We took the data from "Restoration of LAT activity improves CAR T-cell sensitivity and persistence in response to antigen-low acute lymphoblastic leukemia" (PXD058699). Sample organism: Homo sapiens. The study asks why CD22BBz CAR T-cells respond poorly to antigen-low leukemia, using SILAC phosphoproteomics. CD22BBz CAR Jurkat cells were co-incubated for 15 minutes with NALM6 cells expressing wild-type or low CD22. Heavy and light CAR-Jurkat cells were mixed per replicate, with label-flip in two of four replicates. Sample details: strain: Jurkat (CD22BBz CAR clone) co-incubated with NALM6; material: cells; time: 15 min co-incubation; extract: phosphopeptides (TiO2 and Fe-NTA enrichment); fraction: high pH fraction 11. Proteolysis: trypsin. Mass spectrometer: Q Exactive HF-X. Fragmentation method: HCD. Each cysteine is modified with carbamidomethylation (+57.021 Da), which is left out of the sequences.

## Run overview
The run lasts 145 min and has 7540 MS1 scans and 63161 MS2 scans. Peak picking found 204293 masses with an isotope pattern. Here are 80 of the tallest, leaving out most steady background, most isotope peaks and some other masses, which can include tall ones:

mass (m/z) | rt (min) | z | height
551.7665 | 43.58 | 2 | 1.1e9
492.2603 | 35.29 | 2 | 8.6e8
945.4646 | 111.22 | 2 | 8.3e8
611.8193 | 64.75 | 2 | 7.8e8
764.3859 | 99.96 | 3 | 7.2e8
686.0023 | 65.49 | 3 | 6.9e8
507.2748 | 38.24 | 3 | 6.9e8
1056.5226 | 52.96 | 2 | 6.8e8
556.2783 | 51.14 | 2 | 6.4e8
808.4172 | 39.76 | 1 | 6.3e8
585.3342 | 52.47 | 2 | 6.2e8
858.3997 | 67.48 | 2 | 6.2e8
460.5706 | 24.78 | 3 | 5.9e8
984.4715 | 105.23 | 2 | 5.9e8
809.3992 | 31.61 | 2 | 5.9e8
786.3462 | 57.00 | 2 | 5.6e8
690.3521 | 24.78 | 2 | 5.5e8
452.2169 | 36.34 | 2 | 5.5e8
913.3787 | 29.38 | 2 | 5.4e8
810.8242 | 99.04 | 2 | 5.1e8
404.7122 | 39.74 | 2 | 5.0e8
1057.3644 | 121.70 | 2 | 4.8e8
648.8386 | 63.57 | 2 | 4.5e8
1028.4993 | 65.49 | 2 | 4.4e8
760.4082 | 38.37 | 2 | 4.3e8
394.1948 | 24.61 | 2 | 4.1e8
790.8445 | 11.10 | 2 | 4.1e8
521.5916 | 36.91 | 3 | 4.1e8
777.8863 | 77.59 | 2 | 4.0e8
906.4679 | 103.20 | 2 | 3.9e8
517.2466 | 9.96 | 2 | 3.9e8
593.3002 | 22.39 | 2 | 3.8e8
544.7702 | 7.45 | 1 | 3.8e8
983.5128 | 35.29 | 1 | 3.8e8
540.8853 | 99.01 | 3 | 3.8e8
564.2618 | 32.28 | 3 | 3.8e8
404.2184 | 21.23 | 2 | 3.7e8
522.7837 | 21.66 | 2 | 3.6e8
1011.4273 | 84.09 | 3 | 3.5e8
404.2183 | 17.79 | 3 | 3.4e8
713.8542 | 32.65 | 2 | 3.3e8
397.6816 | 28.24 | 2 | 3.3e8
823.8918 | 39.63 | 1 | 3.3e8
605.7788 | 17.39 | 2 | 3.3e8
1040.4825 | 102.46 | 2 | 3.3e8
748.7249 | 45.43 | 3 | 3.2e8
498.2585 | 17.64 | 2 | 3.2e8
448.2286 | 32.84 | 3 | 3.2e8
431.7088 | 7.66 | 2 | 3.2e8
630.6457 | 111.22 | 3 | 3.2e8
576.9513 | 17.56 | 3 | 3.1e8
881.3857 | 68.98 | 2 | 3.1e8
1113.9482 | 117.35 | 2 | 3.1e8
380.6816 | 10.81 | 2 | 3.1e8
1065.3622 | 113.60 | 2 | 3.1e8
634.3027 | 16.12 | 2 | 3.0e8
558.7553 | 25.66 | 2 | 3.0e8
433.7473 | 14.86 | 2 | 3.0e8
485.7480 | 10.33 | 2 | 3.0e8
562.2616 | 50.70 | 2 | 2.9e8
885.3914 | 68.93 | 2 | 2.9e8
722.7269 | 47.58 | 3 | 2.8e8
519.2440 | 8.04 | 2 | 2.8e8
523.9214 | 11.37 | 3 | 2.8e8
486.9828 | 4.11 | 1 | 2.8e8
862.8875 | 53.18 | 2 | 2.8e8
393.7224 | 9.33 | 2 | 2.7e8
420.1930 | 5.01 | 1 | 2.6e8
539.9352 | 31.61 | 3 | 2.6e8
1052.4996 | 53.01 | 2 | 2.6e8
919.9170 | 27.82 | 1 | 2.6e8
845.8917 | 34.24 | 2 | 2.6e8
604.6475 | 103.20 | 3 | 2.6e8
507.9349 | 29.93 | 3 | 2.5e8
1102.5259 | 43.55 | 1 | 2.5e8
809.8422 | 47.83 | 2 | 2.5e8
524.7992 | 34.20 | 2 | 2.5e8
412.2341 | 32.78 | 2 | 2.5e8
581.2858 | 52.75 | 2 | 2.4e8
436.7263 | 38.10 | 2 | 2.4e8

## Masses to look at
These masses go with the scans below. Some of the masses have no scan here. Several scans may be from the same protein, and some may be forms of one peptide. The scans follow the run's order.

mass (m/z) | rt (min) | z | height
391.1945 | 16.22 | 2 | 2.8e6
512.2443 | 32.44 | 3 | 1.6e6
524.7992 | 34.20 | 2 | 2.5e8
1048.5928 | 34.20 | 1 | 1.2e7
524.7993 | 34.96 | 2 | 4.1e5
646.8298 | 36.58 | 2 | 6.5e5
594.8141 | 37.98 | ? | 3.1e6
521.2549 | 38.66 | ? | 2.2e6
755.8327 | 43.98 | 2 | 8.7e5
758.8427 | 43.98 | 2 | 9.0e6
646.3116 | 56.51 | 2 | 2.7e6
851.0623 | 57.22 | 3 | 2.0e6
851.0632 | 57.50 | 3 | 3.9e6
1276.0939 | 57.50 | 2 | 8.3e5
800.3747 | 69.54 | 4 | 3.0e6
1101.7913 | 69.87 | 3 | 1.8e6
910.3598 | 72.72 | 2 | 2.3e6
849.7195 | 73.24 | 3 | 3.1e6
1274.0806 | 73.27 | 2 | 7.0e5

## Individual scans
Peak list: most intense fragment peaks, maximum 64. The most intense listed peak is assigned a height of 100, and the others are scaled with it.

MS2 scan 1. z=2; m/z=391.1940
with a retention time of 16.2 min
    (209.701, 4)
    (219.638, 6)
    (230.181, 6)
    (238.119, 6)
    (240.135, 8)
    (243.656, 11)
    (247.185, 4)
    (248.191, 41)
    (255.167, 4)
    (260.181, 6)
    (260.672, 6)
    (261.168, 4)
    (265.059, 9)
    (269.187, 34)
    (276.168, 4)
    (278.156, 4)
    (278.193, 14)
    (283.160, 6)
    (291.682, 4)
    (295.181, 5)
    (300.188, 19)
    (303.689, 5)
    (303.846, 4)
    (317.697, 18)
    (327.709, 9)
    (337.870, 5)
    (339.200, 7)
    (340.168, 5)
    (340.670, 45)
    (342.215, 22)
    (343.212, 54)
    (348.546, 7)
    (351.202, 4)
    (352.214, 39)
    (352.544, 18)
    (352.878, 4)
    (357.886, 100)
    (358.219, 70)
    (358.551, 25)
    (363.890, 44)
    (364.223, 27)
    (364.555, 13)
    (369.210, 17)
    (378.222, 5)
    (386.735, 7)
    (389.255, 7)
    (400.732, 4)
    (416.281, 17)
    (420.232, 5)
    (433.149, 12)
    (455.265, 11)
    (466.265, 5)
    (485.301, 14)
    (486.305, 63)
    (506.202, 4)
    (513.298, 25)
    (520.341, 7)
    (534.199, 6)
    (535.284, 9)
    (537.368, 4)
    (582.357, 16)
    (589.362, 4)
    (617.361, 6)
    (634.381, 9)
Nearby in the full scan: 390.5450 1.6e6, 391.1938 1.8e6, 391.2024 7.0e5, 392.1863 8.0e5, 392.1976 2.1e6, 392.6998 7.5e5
Identified fragments: 248.191 -> y2; 416.281 -> y4; 340.670 -> y6²⁺; 534.199 -> b5; 230.181 -> y2-H2O; 485.301 -> y5-H3PO4; 582.357 -> y6-H3PO4; 291.682 -> y6-H3PO4²⁺; 506.202 -> a5
Sequence: TPS[Phospho]PAPK[Label:2H(4)]
P(correct): 0.65

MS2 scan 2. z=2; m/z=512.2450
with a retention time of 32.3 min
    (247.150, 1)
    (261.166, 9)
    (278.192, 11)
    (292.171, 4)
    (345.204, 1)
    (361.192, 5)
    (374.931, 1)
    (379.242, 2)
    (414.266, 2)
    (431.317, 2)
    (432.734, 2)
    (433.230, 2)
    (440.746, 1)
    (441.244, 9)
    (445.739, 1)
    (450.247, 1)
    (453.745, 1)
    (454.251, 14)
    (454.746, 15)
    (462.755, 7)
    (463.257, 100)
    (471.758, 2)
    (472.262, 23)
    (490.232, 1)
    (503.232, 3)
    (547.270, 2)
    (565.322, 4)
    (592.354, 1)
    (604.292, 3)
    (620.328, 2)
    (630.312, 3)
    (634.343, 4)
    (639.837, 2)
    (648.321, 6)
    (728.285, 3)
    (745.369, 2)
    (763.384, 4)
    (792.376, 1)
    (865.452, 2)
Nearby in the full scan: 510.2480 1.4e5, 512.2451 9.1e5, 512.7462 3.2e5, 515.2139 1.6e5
Identified fragments: 278.192 -> y2; 379.242 -> y3; 565.322 -> y4; 292.171 -> b2; 261.166 -> y2-NH3; 634.343 -> y5-H3PO4; 763.384 -> y6-H3PO4; 361.192 -> b3-H3PO4; 547.270 -> b4-H3PO4; 648.321 -> b5-H3PO4; 728.285 -> b5-H2O; 745.369 -> b6-H3PO4; 463.257 -> parent-H3PO4²⁺; 503.232 -> parent-H2O²⁺
Sequence: R[Label:13C(6)]ES[Phospho]WTPR[Label:13C(6)]
P(correct): 0.99

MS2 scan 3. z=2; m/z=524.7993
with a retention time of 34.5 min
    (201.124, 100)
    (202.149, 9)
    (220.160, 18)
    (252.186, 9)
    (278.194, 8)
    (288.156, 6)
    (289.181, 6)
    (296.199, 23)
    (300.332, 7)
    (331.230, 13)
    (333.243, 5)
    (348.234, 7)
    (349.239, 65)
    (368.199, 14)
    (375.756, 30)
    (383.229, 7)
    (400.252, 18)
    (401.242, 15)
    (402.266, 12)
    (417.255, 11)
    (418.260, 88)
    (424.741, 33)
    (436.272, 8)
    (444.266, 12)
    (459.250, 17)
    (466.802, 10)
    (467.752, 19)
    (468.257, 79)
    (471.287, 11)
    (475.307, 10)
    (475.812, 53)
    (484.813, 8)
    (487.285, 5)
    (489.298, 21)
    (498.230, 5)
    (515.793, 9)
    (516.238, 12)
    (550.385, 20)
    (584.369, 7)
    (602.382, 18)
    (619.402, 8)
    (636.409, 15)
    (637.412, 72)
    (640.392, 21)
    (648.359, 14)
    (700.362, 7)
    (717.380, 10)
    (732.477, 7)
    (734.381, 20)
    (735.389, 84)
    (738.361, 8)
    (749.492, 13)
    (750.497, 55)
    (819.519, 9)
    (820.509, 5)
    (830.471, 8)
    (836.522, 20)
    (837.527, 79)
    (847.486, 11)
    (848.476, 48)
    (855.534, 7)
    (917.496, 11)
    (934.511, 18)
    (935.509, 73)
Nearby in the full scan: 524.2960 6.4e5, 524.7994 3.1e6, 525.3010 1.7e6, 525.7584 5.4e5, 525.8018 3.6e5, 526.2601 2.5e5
Identified fragments: 252.186 -> y2; 349.239 -> y3; 516.238 -> y4; 648.359 -> y5; 735.389 -> y6; 368.199 -> y6²⁺; 848.476 -> y7; 424.741 -> y7²⁺; 935.509 -> y8; 468.257 -> y8²⁺; 201.124 -> b2; 401.242 -> b4; 700.362 -> b6; 331.230 -> y3-H2O; 418.260 -> y4-H3PO4; 498.230 -> y4-H2O; 550.385 -> y5-H3PO4; 637.412 -> y6-H3PO4; 717.380 -> y6-H2O; 750.497 -> y7-H3PO4; 830.471 -> y7-H2O; 375.756 -> y7-H3PO4²⁺; 837.527 -> y8-H3PO4; 917.496 -> y8-H2O; 459.250 -> y8-H2O²⁺; 296.199 -> b3-H2O; 383.229 -> b4-H2O; 602.382 -> b6-H3PO4; 475.812 -> parent-H3PO4²⁺; 515.793 -> parent-H2O²⁺; 202.149 -> int SK[Label:2H(4)]-H2O; 220.160 -> int SK[Label:2H(4)]; 288.156 -> int SLS; 333.243 -> int LSK[Label:2H(4)]
Sequence: ISLSK[Label:2H(4)]S[Phospho]PTK[Label:2H(4)]
P(correct): 0.99

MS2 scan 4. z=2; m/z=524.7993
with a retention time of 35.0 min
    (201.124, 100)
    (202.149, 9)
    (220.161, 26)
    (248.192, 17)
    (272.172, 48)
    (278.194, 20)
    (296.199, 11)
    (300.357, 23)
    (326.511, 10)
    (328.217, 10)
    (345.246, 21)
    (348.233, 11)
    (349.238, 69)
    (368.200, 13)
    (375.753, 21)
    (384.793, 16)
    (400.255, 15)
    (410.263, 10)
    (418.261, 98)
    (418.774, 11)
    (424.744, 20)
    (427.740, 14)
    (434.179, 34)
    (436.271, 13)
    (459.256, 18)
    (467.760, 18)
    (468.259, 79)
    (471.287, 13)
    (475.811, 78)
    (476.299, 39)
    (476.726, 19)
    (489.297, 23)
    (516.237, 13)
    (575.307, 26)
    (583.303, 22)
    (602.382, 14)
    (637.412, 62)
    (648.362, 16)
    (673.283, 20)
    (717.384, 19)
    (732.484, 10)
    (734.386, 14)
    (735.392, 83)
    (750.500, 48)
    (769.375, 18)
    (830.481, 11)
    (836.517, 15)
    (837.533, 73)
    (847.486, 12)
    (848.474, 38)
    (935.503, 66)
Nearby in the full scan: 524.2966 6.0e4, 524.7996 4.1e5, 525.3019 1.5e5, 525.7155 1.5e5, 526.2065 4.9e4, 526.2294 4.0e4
The same precursor as scan 3 and at about the same time. The peaks in common include scan 3's y4, y5, y6, y6²⁺, y7, y7²⁺, y8 and y8²⁺.
Identified fragments: 349.238 -> y3; 516.237 -> y4; 648.362 -> y5; 735.392 -> y6; 368.200 -> y6²⁺; 848.474 -> y7; 424.744 -> y7²⁺; 935.503 -> y8; 468.259 -> y8²⁺; 201.124 -> b2; 418.261 -> y4-H3PO4; 637.412 -> y6-H3PO4; 717.384 -> y6-H2O; 750.500 -> y7-H3PO4; 375.753 -> y7-H3PO4²⁺; 837.533 -> y8-H3PO4; 459.256 -> y8-H2O²⁺; 296.199 -> b3-H2O; 602.382 -> b6-H3PO4; 475.811 -> parent-H3PO4²⁺; 202.149 -> int SK[Label:2H(4)]-H2O; 220.161 -> int SK[Label:2H(4)]
Sequence: ISLSK[Label:2H(4)]S[Phospho]PTK[Label:2H(4)]
P(correct): 0.98

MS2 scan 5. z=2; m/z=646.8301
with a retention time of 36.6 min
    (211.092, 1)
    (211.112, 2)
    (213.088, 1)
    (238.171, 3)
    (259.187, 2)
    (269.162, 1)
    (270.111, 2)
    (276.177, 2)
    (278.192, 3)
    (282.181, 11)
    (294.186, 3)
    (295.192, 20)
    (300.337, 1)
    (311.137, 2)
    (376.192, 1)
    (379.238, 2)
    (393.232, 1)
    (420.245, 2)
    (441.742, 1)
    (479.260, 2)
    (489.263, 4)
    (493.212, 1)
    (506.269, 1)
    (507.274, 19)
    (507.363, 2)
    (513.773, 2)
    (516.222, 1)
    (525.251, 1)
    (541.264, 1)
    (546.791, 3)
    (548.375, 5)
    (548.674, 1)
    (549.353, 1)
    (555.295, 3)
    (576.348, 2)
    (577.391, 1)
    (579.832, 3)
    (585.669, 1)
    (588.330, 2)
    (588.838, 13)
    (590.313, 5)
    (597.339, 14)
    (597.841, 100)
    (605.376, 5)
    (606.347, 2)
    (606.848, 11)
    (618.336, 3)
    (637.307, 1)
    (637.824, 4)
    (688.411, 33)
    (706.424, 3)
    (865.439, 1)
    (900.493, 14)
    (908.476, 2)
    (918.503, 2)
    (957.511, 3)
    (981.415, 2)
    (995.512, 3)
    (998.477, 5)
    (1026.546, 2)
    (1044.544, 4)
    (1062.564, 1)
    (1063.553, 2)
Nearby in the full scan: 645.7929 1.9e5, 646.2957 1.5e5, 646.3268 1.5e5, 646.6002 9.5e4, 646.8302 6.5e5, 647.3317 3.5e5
Identified fragments: 238.171 -> y2; 295.192 -> y3; 507.274 -> y5; 605.376 -> b5; 998.477 -> b8; 489.263 -> y5-H2O; 590.313 -> y6-H3PO4; 259.187 -> b2-NH3; 294.186 -> b5-H2O²⁺; 688.411 -> b6-H3PO4; 865.439 -> b7-H2O; 393.232 -> b7-H3PO4²⁺; 900.493 -> b8-H3PO4; 957.511 -> b9-H3PO4; 479.260 -> b9-H3PO4²⁺; 1044.544 -> b10-H3PO4; 597.841 -> parent-H3PO4²⁺; 637.824 -> parent-H2O²⁺; 213.088 -> int PD; 270.111 -> int PDG
Sequence: LR[Label:13C(6)]ESLT[Phospho]PDGSK[Label:2H(4)]
P(correct): 0.99

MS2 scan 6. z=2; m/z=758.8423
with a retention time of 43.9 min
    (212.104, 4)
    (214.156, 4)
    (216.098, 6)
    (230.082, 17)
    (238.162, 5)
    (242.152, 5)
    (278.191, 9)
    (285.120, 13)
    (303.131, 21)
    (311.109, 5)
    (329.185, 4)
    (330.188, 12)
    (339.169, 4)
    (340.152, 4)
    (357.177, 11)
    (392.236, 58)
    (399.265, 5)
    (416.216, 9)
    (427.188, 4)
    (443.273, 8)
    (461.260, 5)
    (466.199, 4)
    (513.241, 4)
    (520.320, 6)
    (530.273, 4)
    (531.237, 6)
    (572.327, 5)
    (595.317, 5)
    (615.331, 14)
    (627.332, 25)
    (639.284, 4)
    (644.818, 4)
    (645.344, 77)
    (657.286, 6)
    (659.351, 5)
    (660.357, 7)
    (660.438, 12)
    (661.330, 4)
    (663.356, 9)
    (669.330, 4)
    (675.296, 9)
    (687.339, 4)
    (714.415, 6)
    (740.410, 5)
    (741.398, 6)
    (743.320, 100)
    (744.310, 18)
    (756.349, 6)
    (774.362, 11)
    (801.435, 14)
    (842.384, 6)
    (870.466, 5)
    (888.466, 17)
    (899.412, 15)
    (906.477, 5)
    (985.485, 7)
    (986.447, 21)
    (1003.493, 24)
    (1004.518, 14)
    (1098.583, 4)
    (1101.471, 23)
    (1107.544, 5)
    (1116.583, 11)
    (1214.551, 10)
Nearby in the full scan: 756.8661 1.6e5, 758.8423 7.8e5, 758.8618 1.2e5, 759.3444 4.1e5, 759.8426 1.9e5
Identified fragments: 238.162 -> y2; 392.236 -> y4; 743.320 -> y7; 842.384 -> y8; 899.412 -> y9; 986.447 -> y10; 1101.471 -> y11; 1214.551 -> y12; 303.131 -> b3; 416.216 -> b4; 531.237 -> b5; 675.296 -> b7; 774.362 -> b8; 461.260 -> y5-H3PO4; 645.344 -> y7-H3PO4; 801.435 -> y9-H3PO4; 888.466 -> y10-H3PO4; 1003.493 -> y11-H3PO4; 1116.583 -> y12-H3PO4; 285.120 -> b3-H2O; 657.286 -> b7-H2O; 756.349 -> b8-H2O; 212.104 -> int PGG; 214.156 -> int QL-CO; 216.098 -> int SQ; 242.152 -> int QL; 329.185 -> int SQL; 357.177 -> int QLD
Sequence: SSQLDSGVPSS[Phospho]PGGR[Label:13C(6)]
P(correct): 0.95

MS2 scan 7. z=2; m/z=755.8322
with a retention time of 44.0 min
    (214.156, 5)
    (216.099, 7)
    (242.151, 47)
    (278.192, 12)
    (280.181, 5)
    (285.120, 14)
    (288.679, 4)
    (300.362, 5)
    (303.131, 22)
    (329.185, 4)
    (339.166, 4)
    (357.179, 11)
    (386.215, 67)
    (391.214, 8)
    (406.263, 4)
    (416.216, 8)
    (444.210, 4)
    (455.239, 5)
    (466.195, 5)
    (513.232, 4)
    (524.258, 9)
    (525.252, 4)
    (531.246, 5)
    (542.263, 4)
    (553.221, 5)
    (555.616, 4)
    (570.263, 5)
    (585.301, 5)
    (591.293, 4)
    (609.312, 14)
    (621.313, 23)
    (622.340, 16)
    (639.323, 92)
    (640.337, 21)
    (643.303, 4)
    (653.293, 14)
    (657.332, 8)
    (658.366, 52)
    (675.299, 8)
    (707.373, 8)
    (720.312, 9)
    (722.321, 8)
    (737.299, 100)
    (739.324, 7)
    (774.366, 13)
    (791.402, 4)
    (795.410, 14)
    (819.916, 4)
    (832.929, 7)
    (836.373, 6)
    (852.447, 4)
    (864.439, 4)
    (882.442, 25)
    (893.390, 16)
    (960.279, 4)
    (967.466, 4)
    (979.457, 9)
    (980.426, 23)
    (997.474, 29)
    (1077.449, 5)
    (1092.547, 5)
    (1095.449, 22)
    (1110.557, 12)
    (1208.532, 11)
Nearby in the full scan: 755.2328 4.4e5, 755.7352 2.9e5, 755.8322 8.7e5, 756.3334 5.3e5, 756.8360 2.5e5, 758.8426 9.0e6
Relative to scan 6, this peptide measures about 6.02 Da lighter. Recurring here: that scan's b3, b4, b5, b7 and b8. Shifted by that mass: scan 6's y4 to 386.215, y7 to 737.299, y8 to 836.373, y9 to 893.390, y10 to 980.426.
Identified fragments: 386.215 -> y4; 553.221 -> y5; 737.299 -> y7; 836.373 -> y8; 893.390 -> y9; 980.426 -> y10; 1095.449 -> y11; 1208.532 -> y12; 303.131 -> b3; 416.216 -> b4; 531.246 -> b5; 675.299 -> b7; 774.366 -> b8; 455.239 -> y5-H3PO4; 542.263 -> y6-H3PO4; 639.323 -> y7-H3PO4; 795.410 -> y9-H3PO4; 882.442 -> y10-H3PO4; 997.474 -> y11-H3PO4; 1077.449 -> y11-H2O; 1110.557 -> y12-H3PO4; 285.120 -> b3-H2O; 513.232 -> b5-H2O; 214.156 -> int QL-CO; 216.099 -> int SQ; 242.151 -> int QL; 329.185 -> int SQL; 357.179 -> int QLD; 444.210 -> int SQLD
Sequence: SSQLDSGVPSS[Phospho]PGGR
P(correct): 0.98

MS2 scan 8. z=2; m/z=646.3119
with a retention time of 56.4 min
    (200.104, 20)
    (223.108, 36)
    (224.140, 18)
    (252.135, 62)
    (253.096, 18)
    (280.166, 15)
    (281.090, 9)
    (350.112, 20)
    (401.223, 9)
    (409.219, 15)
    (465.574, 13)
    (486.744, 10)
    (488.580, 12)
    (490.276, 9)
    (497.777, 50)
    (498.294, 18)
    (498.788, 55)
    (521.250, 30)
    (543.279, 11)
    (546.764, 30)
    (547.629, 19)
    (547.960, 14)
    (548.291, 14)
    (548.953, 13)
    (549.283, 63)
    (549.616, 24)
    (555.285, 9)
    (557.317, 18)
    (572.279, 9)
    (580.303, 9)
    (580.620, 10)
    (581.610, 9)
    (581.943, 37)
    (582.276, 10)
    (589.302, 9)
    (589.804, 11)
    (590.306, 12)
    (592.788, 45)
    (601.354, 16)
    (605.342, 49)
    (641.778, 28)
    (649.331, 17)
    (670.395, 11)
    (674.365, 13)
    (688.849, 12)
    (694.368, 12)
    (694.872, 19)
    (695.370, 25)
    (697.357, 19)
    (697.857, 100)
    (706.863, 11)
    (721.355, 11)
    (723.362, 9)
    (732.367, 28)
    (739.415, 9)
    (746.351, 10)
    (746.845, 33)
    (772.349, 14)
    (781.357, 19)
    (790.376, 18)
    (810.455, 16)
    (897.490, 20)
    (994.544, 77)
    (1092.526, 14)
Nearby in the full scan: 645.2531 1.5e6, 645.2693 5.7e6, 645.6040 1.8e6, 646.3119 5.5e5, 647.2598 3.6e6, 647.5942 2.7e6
Identified fragments: 401.223 -> y3; 557.317 -> y5; 670.395 -> y6; 1092.526 -> y10; 546.764 -> y10²⁺; 200.104 -> b2; 739.415 -> y7-H3PO4; 810.455 -> y8-H3PO4; 897.490 -> y9-H3PO4; 994.544 -> y10-H3PO4; 497.777 -> y10-H3PO4²⁺
Sequence: AQPSAS[Phospho]LGVGYR[Label:13C(6)]
P(correct): 0.98

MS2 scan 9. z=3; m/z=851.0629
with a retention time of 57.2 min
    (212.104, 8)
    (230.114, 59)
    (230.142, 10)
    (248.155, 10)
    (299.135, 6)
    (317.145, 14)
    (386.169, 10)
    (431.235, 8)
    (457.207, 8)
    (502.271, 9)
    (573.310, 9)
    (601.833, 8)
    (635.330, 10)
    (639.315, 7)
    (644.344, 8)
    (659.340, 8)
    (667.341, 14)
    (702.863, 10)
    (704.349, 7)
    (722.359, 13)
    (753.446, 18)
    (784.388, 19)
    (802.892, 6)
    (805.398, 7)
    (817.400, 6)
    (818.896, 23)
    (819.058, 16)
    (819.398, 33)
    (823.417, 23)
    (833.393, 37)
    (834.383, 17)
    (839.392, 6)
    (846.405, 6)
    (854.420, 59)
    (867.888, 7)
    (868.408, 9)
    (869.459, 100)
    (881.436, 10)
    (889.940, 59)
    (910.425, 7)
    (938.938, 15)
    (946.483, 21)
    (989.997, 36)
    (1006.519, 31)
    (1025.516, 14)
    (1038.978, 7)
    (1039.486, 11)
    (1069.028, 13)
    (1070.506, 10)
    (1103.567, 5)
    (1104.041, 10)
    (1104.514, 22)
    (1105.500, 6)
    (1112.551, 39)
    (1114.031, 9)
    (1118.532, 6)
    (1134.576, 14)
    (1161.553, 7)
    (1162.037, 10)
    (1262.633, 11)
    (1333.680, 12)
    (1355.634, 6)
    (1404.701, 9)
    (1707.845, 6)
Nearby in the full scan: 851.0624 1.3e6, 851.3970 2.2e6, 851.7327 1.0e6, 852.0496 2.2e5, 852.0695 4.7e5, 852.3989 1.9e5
Identified fragments: 431.235 -> y3; 502.271 -> y4; 573.310 -> y5; 644.344 -> y6; 869.459 -> y8; 1006.519 -> y9; 1134.576 -> y10; 1262.633 -> y11; 1333.680 -> y12; 667.341 -> y12²⁺; 1404.701 -> y13; 702.863 -> y13²⁺; 784.388 -> y14²⁺; 867.888 -> y15²⁺; 938.938 -> y17²⁺; 1038.978 -> y19²⁺; 1161.553 -> y22²⁺; 230.114 -> b2; 317.145 -> b3; 817.400 -> b9; 818.896 -> y15-H3PO4²⁺; 1707.845 -> y16-H3PO4; 854.420 -> y16-H3PO4²⁺; 889.940 -> y17-H3PO4²⁺; 946.483 -> y18-H3PO4²⁺; 989.997 -> y19-H3PO4²⁺; 1025.516 -> y20-H3PO4²⁺; 1069.028 -> y21-H3PO4²⁺; 1112.551 -> y22-H3PO4²⁺; 212.104 -> b2-H2O; 299.135 -> b3-H2O; 386.169 -> b4-H2O; 457.207 -> b5-H2O; 819.398 -> y15-H3PO4²⁺ 13C; 1039.486 -> y19²⁺ 13C
Sequence: TQSSASLAAS[Phospho]YAAQQHPQAAASYR[Label:13C(6)]
P(correct): 0.99

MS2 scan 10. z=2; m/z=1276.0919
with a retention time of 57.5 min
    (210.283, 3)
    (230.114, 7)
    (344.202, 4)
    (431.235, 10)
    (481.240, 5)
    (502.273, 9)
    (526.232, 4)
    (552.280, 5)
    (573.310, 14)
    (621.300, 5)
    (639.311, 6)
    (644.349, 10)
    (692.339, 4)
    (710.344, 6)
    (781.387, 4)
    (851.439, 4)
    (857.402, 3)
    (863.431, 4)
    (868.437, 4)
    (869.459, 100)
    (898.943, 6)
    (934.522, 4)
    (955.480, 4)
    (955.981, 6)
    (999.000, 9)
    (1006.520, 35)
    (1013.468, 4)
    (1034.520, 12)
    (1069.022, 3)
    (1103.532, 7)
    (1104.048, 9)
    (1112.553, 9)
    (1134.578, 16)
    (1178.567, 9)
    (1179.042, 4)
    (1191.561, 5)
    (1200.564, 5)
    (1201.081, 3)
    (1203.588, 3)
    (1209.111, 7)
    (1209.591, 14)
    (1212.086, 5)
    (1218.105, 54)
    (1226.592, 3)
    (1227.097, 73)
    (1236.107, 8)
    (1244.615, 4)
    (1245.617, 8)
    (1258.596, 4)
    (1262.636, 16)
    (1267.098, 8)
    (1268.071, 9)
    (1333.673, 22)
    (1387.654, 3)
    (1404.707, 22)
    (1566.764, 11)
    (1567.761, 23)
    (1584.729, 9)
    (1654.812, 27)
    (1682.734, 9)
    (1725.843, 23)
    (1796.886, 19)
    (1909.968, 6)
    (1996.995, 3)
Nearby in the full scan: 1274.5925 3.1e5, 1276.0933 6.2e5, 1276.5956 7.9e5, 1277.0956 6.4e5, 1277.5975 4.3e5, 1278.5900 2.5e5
The same neutral mass as scan 9, at another charge and at about the same time. A modification may sit on another residue here, which would move the fragments between the two sites. The peaks in common include scan 9's y5, y6, y8, y9, y10, y11, y12 and y13.
Identified fragments: 344.202 -> y2; 431.235 -> y3; 502.273 -> y4; 573.310 -> y5; 644.349 -> y6; 869.459 -> y8; 1006.520 -> y9; 1134.578 -> y10; 1262.636 -> y11; 1333.673 -> y12; 1404.707 -> y13; 1567.761 -> y14; 1654.812 -> y15; 1725.843 -> y16; 863.431 -> y16²⁺; 1796.886 -> y17; 898.943 -> y17²⁺; 1909.968 -> y18; 955.480 -> y18²⁺; 1996.995 -> y19; 999.000 -> y19²⁺; 1034.520 -> y20²⁺; 230.114 -> b2; 1682.734 -> b16; 851.439 -> y8-H2O; 1244.615 -> y11-H2O; 1245.617 -> y11-NH3; 1069.022 -> y21-H3PO4²⁺; 1112.553 -> y22-H3PO4²⁺; 1191.561 -> b13-H3PO4; 1584.729 -> b16-H3PO4; 1227.097 -> parent-H3PO4²⁺; 1267.098 -> parent-H2O²⁺; 955.981 -> y18²⁺ 13C
Sequence: TQSS[Phospho]ASLAASYAAQQHPQAAASYR[Label:13C(6)]
P(correct): 0.75
Also possible: TQS[Phospho]SASLAASYAAQQHPQAAASYR[Label:13C(6)] 0.20
The peaks do not settle the modification site.

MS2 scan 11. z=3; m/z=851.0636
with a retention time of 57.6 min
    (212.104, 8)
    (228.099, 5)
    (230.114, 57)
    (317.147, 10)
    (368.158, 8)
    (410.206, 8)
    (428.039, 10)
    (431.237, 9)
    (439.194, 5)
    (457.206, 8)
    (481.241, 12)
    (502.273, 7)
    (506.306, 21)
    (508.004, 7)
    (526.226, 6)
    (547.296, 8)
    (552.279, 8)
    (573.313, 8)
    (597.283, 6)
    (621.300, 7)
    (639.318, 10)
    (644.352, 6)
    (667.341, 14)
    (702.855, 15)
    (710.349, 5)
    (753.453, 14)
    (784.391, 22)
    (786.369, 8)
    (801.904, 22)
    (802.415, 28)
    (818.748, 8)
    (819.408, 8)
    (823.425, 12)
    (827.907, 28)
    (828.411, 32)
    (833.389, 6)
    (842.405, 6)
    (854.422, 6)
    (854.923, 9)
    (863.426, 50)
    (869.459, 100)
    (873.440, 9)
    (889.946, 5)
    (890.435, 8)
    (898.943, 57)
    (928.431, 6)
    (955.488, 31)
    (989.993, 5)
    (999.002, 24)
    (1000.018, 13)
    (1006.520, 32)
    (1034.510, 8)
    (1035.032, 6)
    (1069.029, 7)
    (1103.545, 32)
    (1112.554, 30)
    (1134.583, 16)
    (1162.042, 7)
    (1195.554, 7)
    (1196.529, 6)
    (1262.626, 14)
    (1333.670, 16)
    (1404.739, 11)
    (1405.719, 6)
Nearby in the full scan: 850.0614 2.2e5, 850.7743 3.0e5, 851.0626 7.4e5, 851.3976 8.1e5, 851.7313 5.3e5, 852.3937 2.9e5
The same precursor as scan 9 and at about the same time. A modification may sit on another residue here, which would move the fragments between the two sites. Shared peaks include that scan's y8, y9, y10, y11, y12, y12²⁺, y13²⁺ and y14²⁺.
Identified fragments: 431.237 -> y3; 502.273 -> y4; 573.313 -> y5; 644.352 -> y6; 869.459 -> y8; 1006.520 -> y9; 1134.583 -> y10; 1262.626 -> y11; 1333.670 -> y12; 667.341 -> y12²⁺; 702.855 -> y13²⁺; 784.391 -> y14²⁺; 827.907 -> y15²⁺; 863.426 -> y16²⁺; 898.943 -> y17²⁺; 955.488 -> y18²⁺; 999.002 -> y19²⁺; 1034.510 -> y20²⁺; 230.114 -> b2; 317.147 -> b3; 854.422 -> y16-H2O²⁺; 854.923 -> y16-NH3²⁺; 889.946 -> y17-H2O²⁺; 890.435 -> y17-NH3²⁺; 989.993 -> y19-H2O²⁺; 1069.029 -> y21-H3PO4²⁺; 1112.554 -> y22-H3PO4²⁺; 212.104 -> b2-H2O; 457.206 -> b5-H3PO4; 828.411 -> y15²⁺ 13C
Sequence: TQSS[Phospho]ASLAASYAAQQHPQAAASYR[Label:13C(6)]
P(correct): 0.85
Also possible: TQSSAS[Phospho]LAASYAAQQHPQAAASYR[Label:13C(6)] 0.10
The peaks do not settle the modification site.

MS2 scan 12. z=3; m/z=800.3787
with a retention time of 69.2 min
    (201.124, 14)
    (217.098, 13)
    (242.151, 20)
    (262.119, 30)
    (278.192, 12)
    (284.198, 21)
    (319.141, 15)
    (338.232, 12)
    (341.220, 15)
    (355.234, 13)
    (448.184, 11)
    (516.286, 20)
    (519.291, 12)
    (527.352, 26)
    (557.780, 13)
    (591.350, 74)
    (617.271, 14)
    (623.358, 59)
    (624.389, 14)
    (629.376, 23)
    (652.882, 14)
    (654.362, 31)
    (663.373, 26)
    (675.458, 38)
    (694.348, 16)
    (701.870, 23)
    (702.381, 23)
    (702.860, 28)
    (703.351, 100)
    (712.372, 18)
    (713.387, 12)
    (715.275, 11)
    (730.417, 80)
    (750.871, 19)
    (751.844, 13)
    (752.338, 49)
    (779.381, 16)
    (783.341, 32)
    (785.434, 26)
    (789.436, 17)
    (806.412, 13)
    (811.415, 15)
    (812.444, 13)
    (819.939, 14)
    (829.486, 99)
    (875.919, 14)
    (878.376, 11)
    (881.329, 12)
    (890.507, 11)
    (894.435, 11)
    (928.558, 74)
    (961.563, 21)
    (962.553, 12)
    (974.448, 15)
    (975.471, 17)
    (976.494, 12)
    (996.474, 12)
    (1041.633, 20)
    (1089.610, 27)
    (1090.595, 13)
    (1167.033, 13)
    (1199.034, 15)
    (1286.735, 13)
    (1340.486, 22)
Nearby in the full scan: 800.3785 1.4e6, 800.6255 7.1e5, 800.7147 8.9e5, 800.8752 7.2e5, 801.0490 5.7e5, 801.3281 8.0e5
Identified fragments: 516.286 -> y4; 629.376 -> y5; 730.417 -> y6; 829.486 -> y7; 928.558 -> y8; 1041.633 -> y9; 1286.735 -> y12; 785.434 -> y15²⁺; 262.119 -> b2; 319.141 -> b3; 448.184 -> b4; 713.387 -> y6-NH3; 591.350 -> y11-H2O²⁺; 819.939 -> y16-H3PO4²⁺; 1340.486 -> b13-H2O
Sequence: FNGESQS[Phospho]PGESGTIVVTLNNHK[Label:2H(4)]
P(correct): 0.98

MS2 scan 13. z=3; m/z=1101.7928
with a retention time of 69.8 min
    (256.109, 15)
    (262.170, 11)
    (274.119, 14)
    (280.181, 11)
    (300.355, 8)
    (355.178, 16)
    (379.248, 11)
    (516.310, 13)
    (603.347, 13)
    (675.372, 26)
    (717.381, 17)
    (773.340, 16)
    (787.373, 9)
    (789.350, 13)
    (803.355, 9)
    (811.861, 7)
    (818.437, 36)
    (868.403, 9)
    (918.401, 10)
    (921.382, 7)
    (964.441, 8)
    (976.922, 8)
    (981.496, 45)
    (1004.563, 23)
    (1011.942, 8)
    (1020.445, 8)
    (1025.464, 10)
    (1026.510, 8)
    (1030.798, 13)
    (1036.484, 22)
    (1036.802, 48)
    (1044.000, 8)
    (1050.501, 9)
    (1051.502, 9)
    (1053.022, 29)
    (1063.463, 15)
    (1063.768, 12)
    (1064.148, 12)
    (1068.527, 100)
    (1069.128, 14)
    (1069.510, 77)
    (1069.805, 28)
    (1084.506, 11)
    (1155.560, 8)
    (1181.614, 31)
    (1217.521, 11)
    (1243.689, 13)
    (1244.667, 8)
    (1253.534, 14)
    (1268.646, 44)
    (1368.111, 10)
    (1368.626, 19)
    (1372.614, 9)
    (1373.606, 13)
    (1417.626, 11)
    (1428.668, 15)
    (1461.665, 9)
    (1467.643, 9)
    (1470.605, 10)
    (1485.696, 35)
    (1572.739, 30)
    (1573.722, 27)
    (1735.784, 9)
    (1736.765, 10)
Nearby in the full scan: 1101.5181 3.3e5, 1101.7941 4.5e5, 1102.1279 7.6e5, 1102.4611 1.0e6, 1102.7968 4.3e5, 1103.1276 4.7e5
Identified fragments: 280.181 -> y2; 379.248 -> y3; 516.310 -> y4; 603.347 -> y5; 717.381 -> y6; 818.437 -> y7; 981.496 -> y8; 1068.527 -> y9; 1181.614 -> y10; 1268.646 -> y11; 1428.668 -> y12; 1485.696 -> y13; 1572.739 -> y14; 1735.784 -> y15; 868.403 -> y15²⁺; 976.922 -> y17²⁺; 274.119 -> b2; 773.340 -> b6; 262.170 -> y2-H2O; 1050.501 -> y9-H2O; 1051.502 -> y9-NH3; 256.109 -> b2-H2O; 355.178 -> b3-H2O; 675.372 -> b6-H3PO4; 1253.534 -> b11-H3PO4; 1470.605 -> b13-H3PO4; 1069.128 -> parent-H3PO4³⁺
Sequence: WSVAS[Phospho]R[Label:13C(6)]PGS[Phospho]QEGCYSGCSLSYTNSHVEK[Label:2H(4)]
P(correct): 0.75
Also possible: WS[Phospho]VASR[Label:13C(6)]PGS[Phospho]QEGCYSGCSLSYTNSHVEK[Label:2H(4)] 0.25
The peaks do not settle the modification site.

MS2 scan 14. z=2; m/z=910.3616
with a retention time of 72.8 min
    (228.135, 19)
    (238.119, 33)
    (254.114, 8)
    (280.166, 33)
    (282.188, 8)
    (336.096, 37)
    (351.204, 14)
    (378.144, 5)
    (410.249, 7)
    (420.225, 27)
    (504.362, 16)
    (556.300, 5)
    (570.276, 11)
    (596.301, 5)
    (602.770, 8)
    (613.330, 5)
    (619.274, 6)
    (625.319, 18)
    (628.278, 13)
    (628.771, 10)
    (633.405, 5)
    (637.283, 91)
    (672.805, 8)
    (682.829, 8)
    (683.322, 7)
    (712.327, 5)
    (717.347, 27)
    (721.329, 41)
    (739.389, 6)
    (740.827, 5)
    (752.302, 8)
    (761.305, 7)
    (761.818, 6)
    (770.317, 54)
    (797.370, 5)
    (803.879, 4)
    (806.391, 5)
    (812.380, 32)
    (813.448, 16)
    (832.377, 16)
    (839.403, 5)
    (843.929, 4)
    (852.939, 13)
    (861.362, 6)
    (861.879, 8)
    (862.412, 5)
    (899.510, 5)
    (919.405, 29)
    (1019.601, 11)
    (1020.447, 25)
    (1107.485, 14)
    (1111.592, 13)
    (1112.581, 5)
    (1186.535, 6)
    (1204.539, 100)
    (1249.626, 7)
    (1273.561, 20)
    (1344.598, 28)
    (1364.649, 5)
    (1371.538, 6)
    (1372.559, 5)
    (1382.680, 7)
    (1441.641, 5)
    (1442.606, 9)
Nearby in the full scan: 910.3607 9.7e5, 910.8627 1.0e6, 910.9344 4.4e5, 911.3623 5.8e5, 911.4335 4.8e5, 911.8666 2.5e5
Identified fragments: 282.188 -> y2; 410.249 -> y3; 570.276 -> y4; 717.347 -> y5; 832.377 -> y6; 919.405 -> y7; 1020.447 -> y8; 1107.485 -> y9; 1204.539 -> y10; 602.770 -> y10²⁺; 1371.538 -> y11; 770.317 -> y13²⁺; 378.144 -> b3; 1186.535 -> y10-H2O; 1273.561 -> y11-H3PO4; 637.283 -> y11-H3PO4²⁺; 1344.598 -> y12-H3PO4; 672.805 -> y12-H3PO4²⁺; 1441.641 -> y13-H3PO4; 721.329 -> y13-H3PO4²⁺; 761.305 -> y13-H2O²⁺; 280.166 -> b3-H3PO4; 351.204 -> b4-H3PO4; 861.362 -> parent-H3PO4²⁺; 336.096 -> int PAS[Phospho]
Sequence: S[Phospho]LPAS[Phospho]PSTSDFCQTR[Label:13C(6)]
P(correct): 0.99

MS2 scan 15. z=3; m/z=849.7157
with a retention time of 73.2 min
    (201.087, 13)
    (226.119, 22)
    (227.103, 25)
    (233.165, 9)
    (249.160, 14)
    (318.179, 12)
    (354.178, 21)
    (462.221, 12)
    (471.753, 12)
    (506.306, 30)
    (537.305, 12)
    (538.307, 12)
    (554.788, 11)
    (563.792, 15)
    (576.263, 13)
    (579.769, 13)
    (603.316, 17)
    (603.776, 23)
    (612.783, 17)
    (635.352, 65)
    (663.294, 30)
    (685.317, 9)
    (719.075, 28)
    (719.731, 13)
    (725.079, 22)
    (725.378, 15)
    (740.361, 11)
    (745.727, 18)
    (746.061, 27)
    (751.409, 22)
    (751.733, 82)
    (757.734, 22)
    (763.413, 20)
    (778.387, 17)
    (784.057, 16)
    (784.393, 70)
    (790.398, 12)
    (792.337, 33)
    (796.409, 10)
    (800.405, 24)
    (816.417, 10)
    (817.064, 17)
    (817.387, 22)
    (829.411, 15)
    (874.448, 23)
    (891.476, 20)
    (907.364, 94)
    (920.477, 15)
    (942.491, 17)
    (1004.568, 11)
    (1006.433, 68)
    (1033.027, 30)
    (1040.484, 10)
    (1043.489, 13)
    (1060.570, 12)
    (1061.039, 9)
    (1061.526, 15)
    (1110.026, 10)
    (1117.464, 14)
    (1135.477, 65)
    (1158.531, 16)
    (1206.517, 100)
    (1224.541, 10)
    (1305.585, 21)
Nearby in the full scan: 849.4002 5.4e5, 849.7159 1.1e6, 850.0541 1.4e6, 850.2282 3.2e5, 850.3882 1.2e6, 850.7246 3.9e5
Identified fragments: 462.221 -> y4; 576.263 -> y5; 663.294 -> y6; 792.337 -> y7; 907.364 -> y8; 1006.433 -> y9; 1135.477 -> y10; 1206.517 -> y11; 1305.585 -> y12; 1117.464 -> y10-H2O; 603.316 -> b5-H3PO4; 829.411 -> b7-H3PO4; 942.491 -> b8-H3PO4; 471.753 -> b8-H3PO4²⁺; 612.783 -> b10-H2O²⁺; 249.160 -> a2; 817.064 -> parent-H3PO4³⁺
Sequence: LYKS[Phospho]EPELTTVAEVDESNGEEK
P(correct): 0.90

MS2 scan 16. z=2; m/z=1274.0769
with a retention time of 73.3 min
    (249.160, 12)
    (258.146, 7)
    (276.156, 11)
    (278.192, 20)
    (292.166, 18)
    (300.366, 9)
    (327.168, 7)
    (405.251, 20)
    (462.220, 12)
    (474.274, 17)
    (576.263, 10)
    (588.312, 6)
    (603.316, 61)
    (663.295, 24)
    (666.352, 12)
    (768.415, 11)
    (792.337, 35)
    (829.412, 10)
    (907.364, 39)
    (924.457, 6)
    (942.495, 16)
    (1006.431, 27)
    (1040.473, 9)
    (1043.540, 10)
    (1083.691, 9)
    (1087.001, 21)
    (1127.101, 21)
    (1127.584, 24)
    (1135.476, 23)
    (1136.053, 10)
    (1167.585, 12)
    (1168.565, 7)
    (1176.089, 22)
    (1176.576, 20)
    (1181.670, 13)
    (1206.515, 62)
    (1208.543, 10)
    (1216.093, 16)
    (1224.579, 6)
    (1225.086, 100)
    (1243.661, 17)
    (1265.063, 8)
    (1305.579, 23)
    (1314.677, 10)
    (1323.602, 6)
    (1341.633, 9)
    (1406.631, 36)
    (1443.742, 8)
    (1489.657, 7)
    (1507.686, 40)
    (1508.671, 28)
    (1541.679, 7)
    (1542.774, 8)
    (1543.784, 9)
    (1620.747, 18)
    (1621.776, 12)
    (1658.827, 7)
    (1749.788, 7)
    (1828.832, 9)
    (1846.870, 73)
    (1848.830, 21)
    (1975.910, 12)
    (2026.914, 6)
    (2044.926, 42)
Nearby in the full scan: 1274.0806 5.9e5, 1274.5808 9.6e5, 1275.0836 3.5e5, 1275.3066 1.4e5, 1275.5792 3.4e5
Same neutral mass as scan 15, in a different charge state and at about the same time. The peaks in common include scan 15's y5, y6, y7, y8, y9, y10, y11 and y12.
Identified fragments: 276.156 -> y2; 462.220 -> y4; 576.263 -> y5; 663.295 -> y6; 792.337 -> y7; 907.364 -> y8; 1006.431 -> y9; 1135.476 -> y10; 1206.515 -> y11; 1305.579 -> y12; 1406.631 -> y13; 1507.686 -> y14; 1620.747 -> y15; 1749.788 -> y16; 1846.870 -> y17; 1975.910 -> y18; 405.251 -> b3; 1040.473 -> b8; 1341.633 -> b11; 258.146 -> y2-H2O; 1489.657 -> y14-H2O; 1828.832 -> y17-H2O; 2044.926 -> y19-H3PO4; 474.274 -> b4-H3PO4; 603.316 -> b5-H3PO4; 829.412 -> b7-H3PO4; 942.495 -> b8-H3PO4; 1043.540 -> b9-H3PO4; 1243.661 -> b11-H3PO4; 1443.742 -> b13-H3PO4; 249.160 -> a2; 1225.086 -> parent-H3PO4²⁺; 1265.063 -> parent-H2O²⁺; 292.166 -> int YK
Sequence: LYKS[Phospho]EPELTTVAEVDESNGEEK
P(correct): 0.99

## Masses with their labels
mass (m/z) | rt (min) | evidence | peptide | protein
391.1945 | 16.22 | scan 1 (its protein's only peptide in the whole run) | TPS[Phospho]PAPK[Label:2H(4)] (uncertain) | NSUN5 (or a close relative), if the peptide is right (rests on one peptide)
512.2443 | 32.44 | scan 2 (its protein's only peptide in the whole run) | R[Label:13C(6)]ES[Phospho]WTPR[Label:13C(6)] | ZFYVE26 (rests on one peptide)
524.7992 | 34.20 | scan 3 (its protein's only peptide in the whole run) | ISLSK[Label:2H(4)]S[Phospho]PTK[Label:2H(4)] | ZNF326 (rests on one peptide)
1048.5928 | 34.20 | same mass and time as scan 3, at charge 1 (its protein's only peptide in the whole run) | ISLSK[Label:2H(4)]S[Phospho]PTK[Label:2H(4)] | ZNF326 (rests on one peptide)
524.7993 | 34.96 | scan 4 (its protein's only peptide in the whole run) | ISLSK[Label:2H(4)]S[Phospho]PTK[Label:2H(4)] | ZNF326 (rests on one peptide)
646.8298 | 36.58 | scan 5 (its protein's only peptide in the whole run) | LR[Label:13C(6)]ESLT[Phospho]PDGSK[Label:2H(4)] | CEP85L (rests on one peptide)
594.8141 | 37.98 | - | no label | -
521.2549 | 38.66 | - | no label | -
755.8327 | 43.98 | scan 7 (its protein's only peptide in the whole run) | SSQLDSGVPSS[Phospho]PGGR | USP31 (rests on one peptide)
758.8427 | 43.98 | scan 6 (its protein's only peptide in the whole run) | SSQLDSGVPSS[Phospho]PGGR[Label:13C(6)] | USP31 (rests on one peptide)
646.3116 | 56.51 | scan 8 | AQPSAS[Phospho]LGVGYR[Label:13C(6)] | RBM14
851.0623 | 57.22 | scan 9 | TQSSASLAAS[Phospho]YAAQQHPQAAASYR[Label:13C(6)] | RBM14
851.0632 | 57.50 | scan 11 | TQSS[Phospho]ASLAASYAAQQHPQAAASYR[Label:13C(6)] (site uncertain) | RBM14
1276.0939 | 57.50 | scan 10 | TQSS[Phospho]ASLAASYAAQQHPQAAASYR[Label:13C(6)] (site uncertain) | RBM14
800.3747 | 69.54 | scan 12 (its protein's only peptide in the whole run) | FNGESQS[Phospho]PGESGTIVVTLNNHK[Label:2H(4)] | SENP5 (rests on one peptide)
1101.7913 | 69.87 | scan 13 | WSVAS[Phospho]R[Label:13C(6)]PGS[Phospho]QEGCYSGCSLSYTNSHVEK[Label:2H(4)] (site uncertain) | SSX2IP
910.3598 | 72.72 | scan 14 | S[Phospho]LPAS[Phospho]PSTSDFCQTR[Label:13C(6)] | SSX2IP
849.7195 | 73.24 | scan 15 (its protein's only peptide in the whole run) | LYKS[Phospho]EPELTTVAEVDESNGEEK | PLEKHA5 (or a close relative) (rests on one peptide)
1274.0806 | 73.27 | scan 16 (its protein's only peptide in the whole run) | LYKS[Phospho]EPELTTVAEVDESNGEEK | PLEKHA5 (or a close relative) (rests on one peptide)

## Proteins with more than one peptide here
- Scans 8, 9, 10 and 11: 2 peptides of RNA-binding protein 14 (RBM14, Q96PK6). These scans cover residues 251-262 and 518-541 of its 669 residues.
- Scans 13 and 14: 2 peptides of Afadin- and alpha-actinin-binding protein (SSX2IP, Q9Y2D8). These scans cover residues 536-550 and 583-610 of its 614 residues.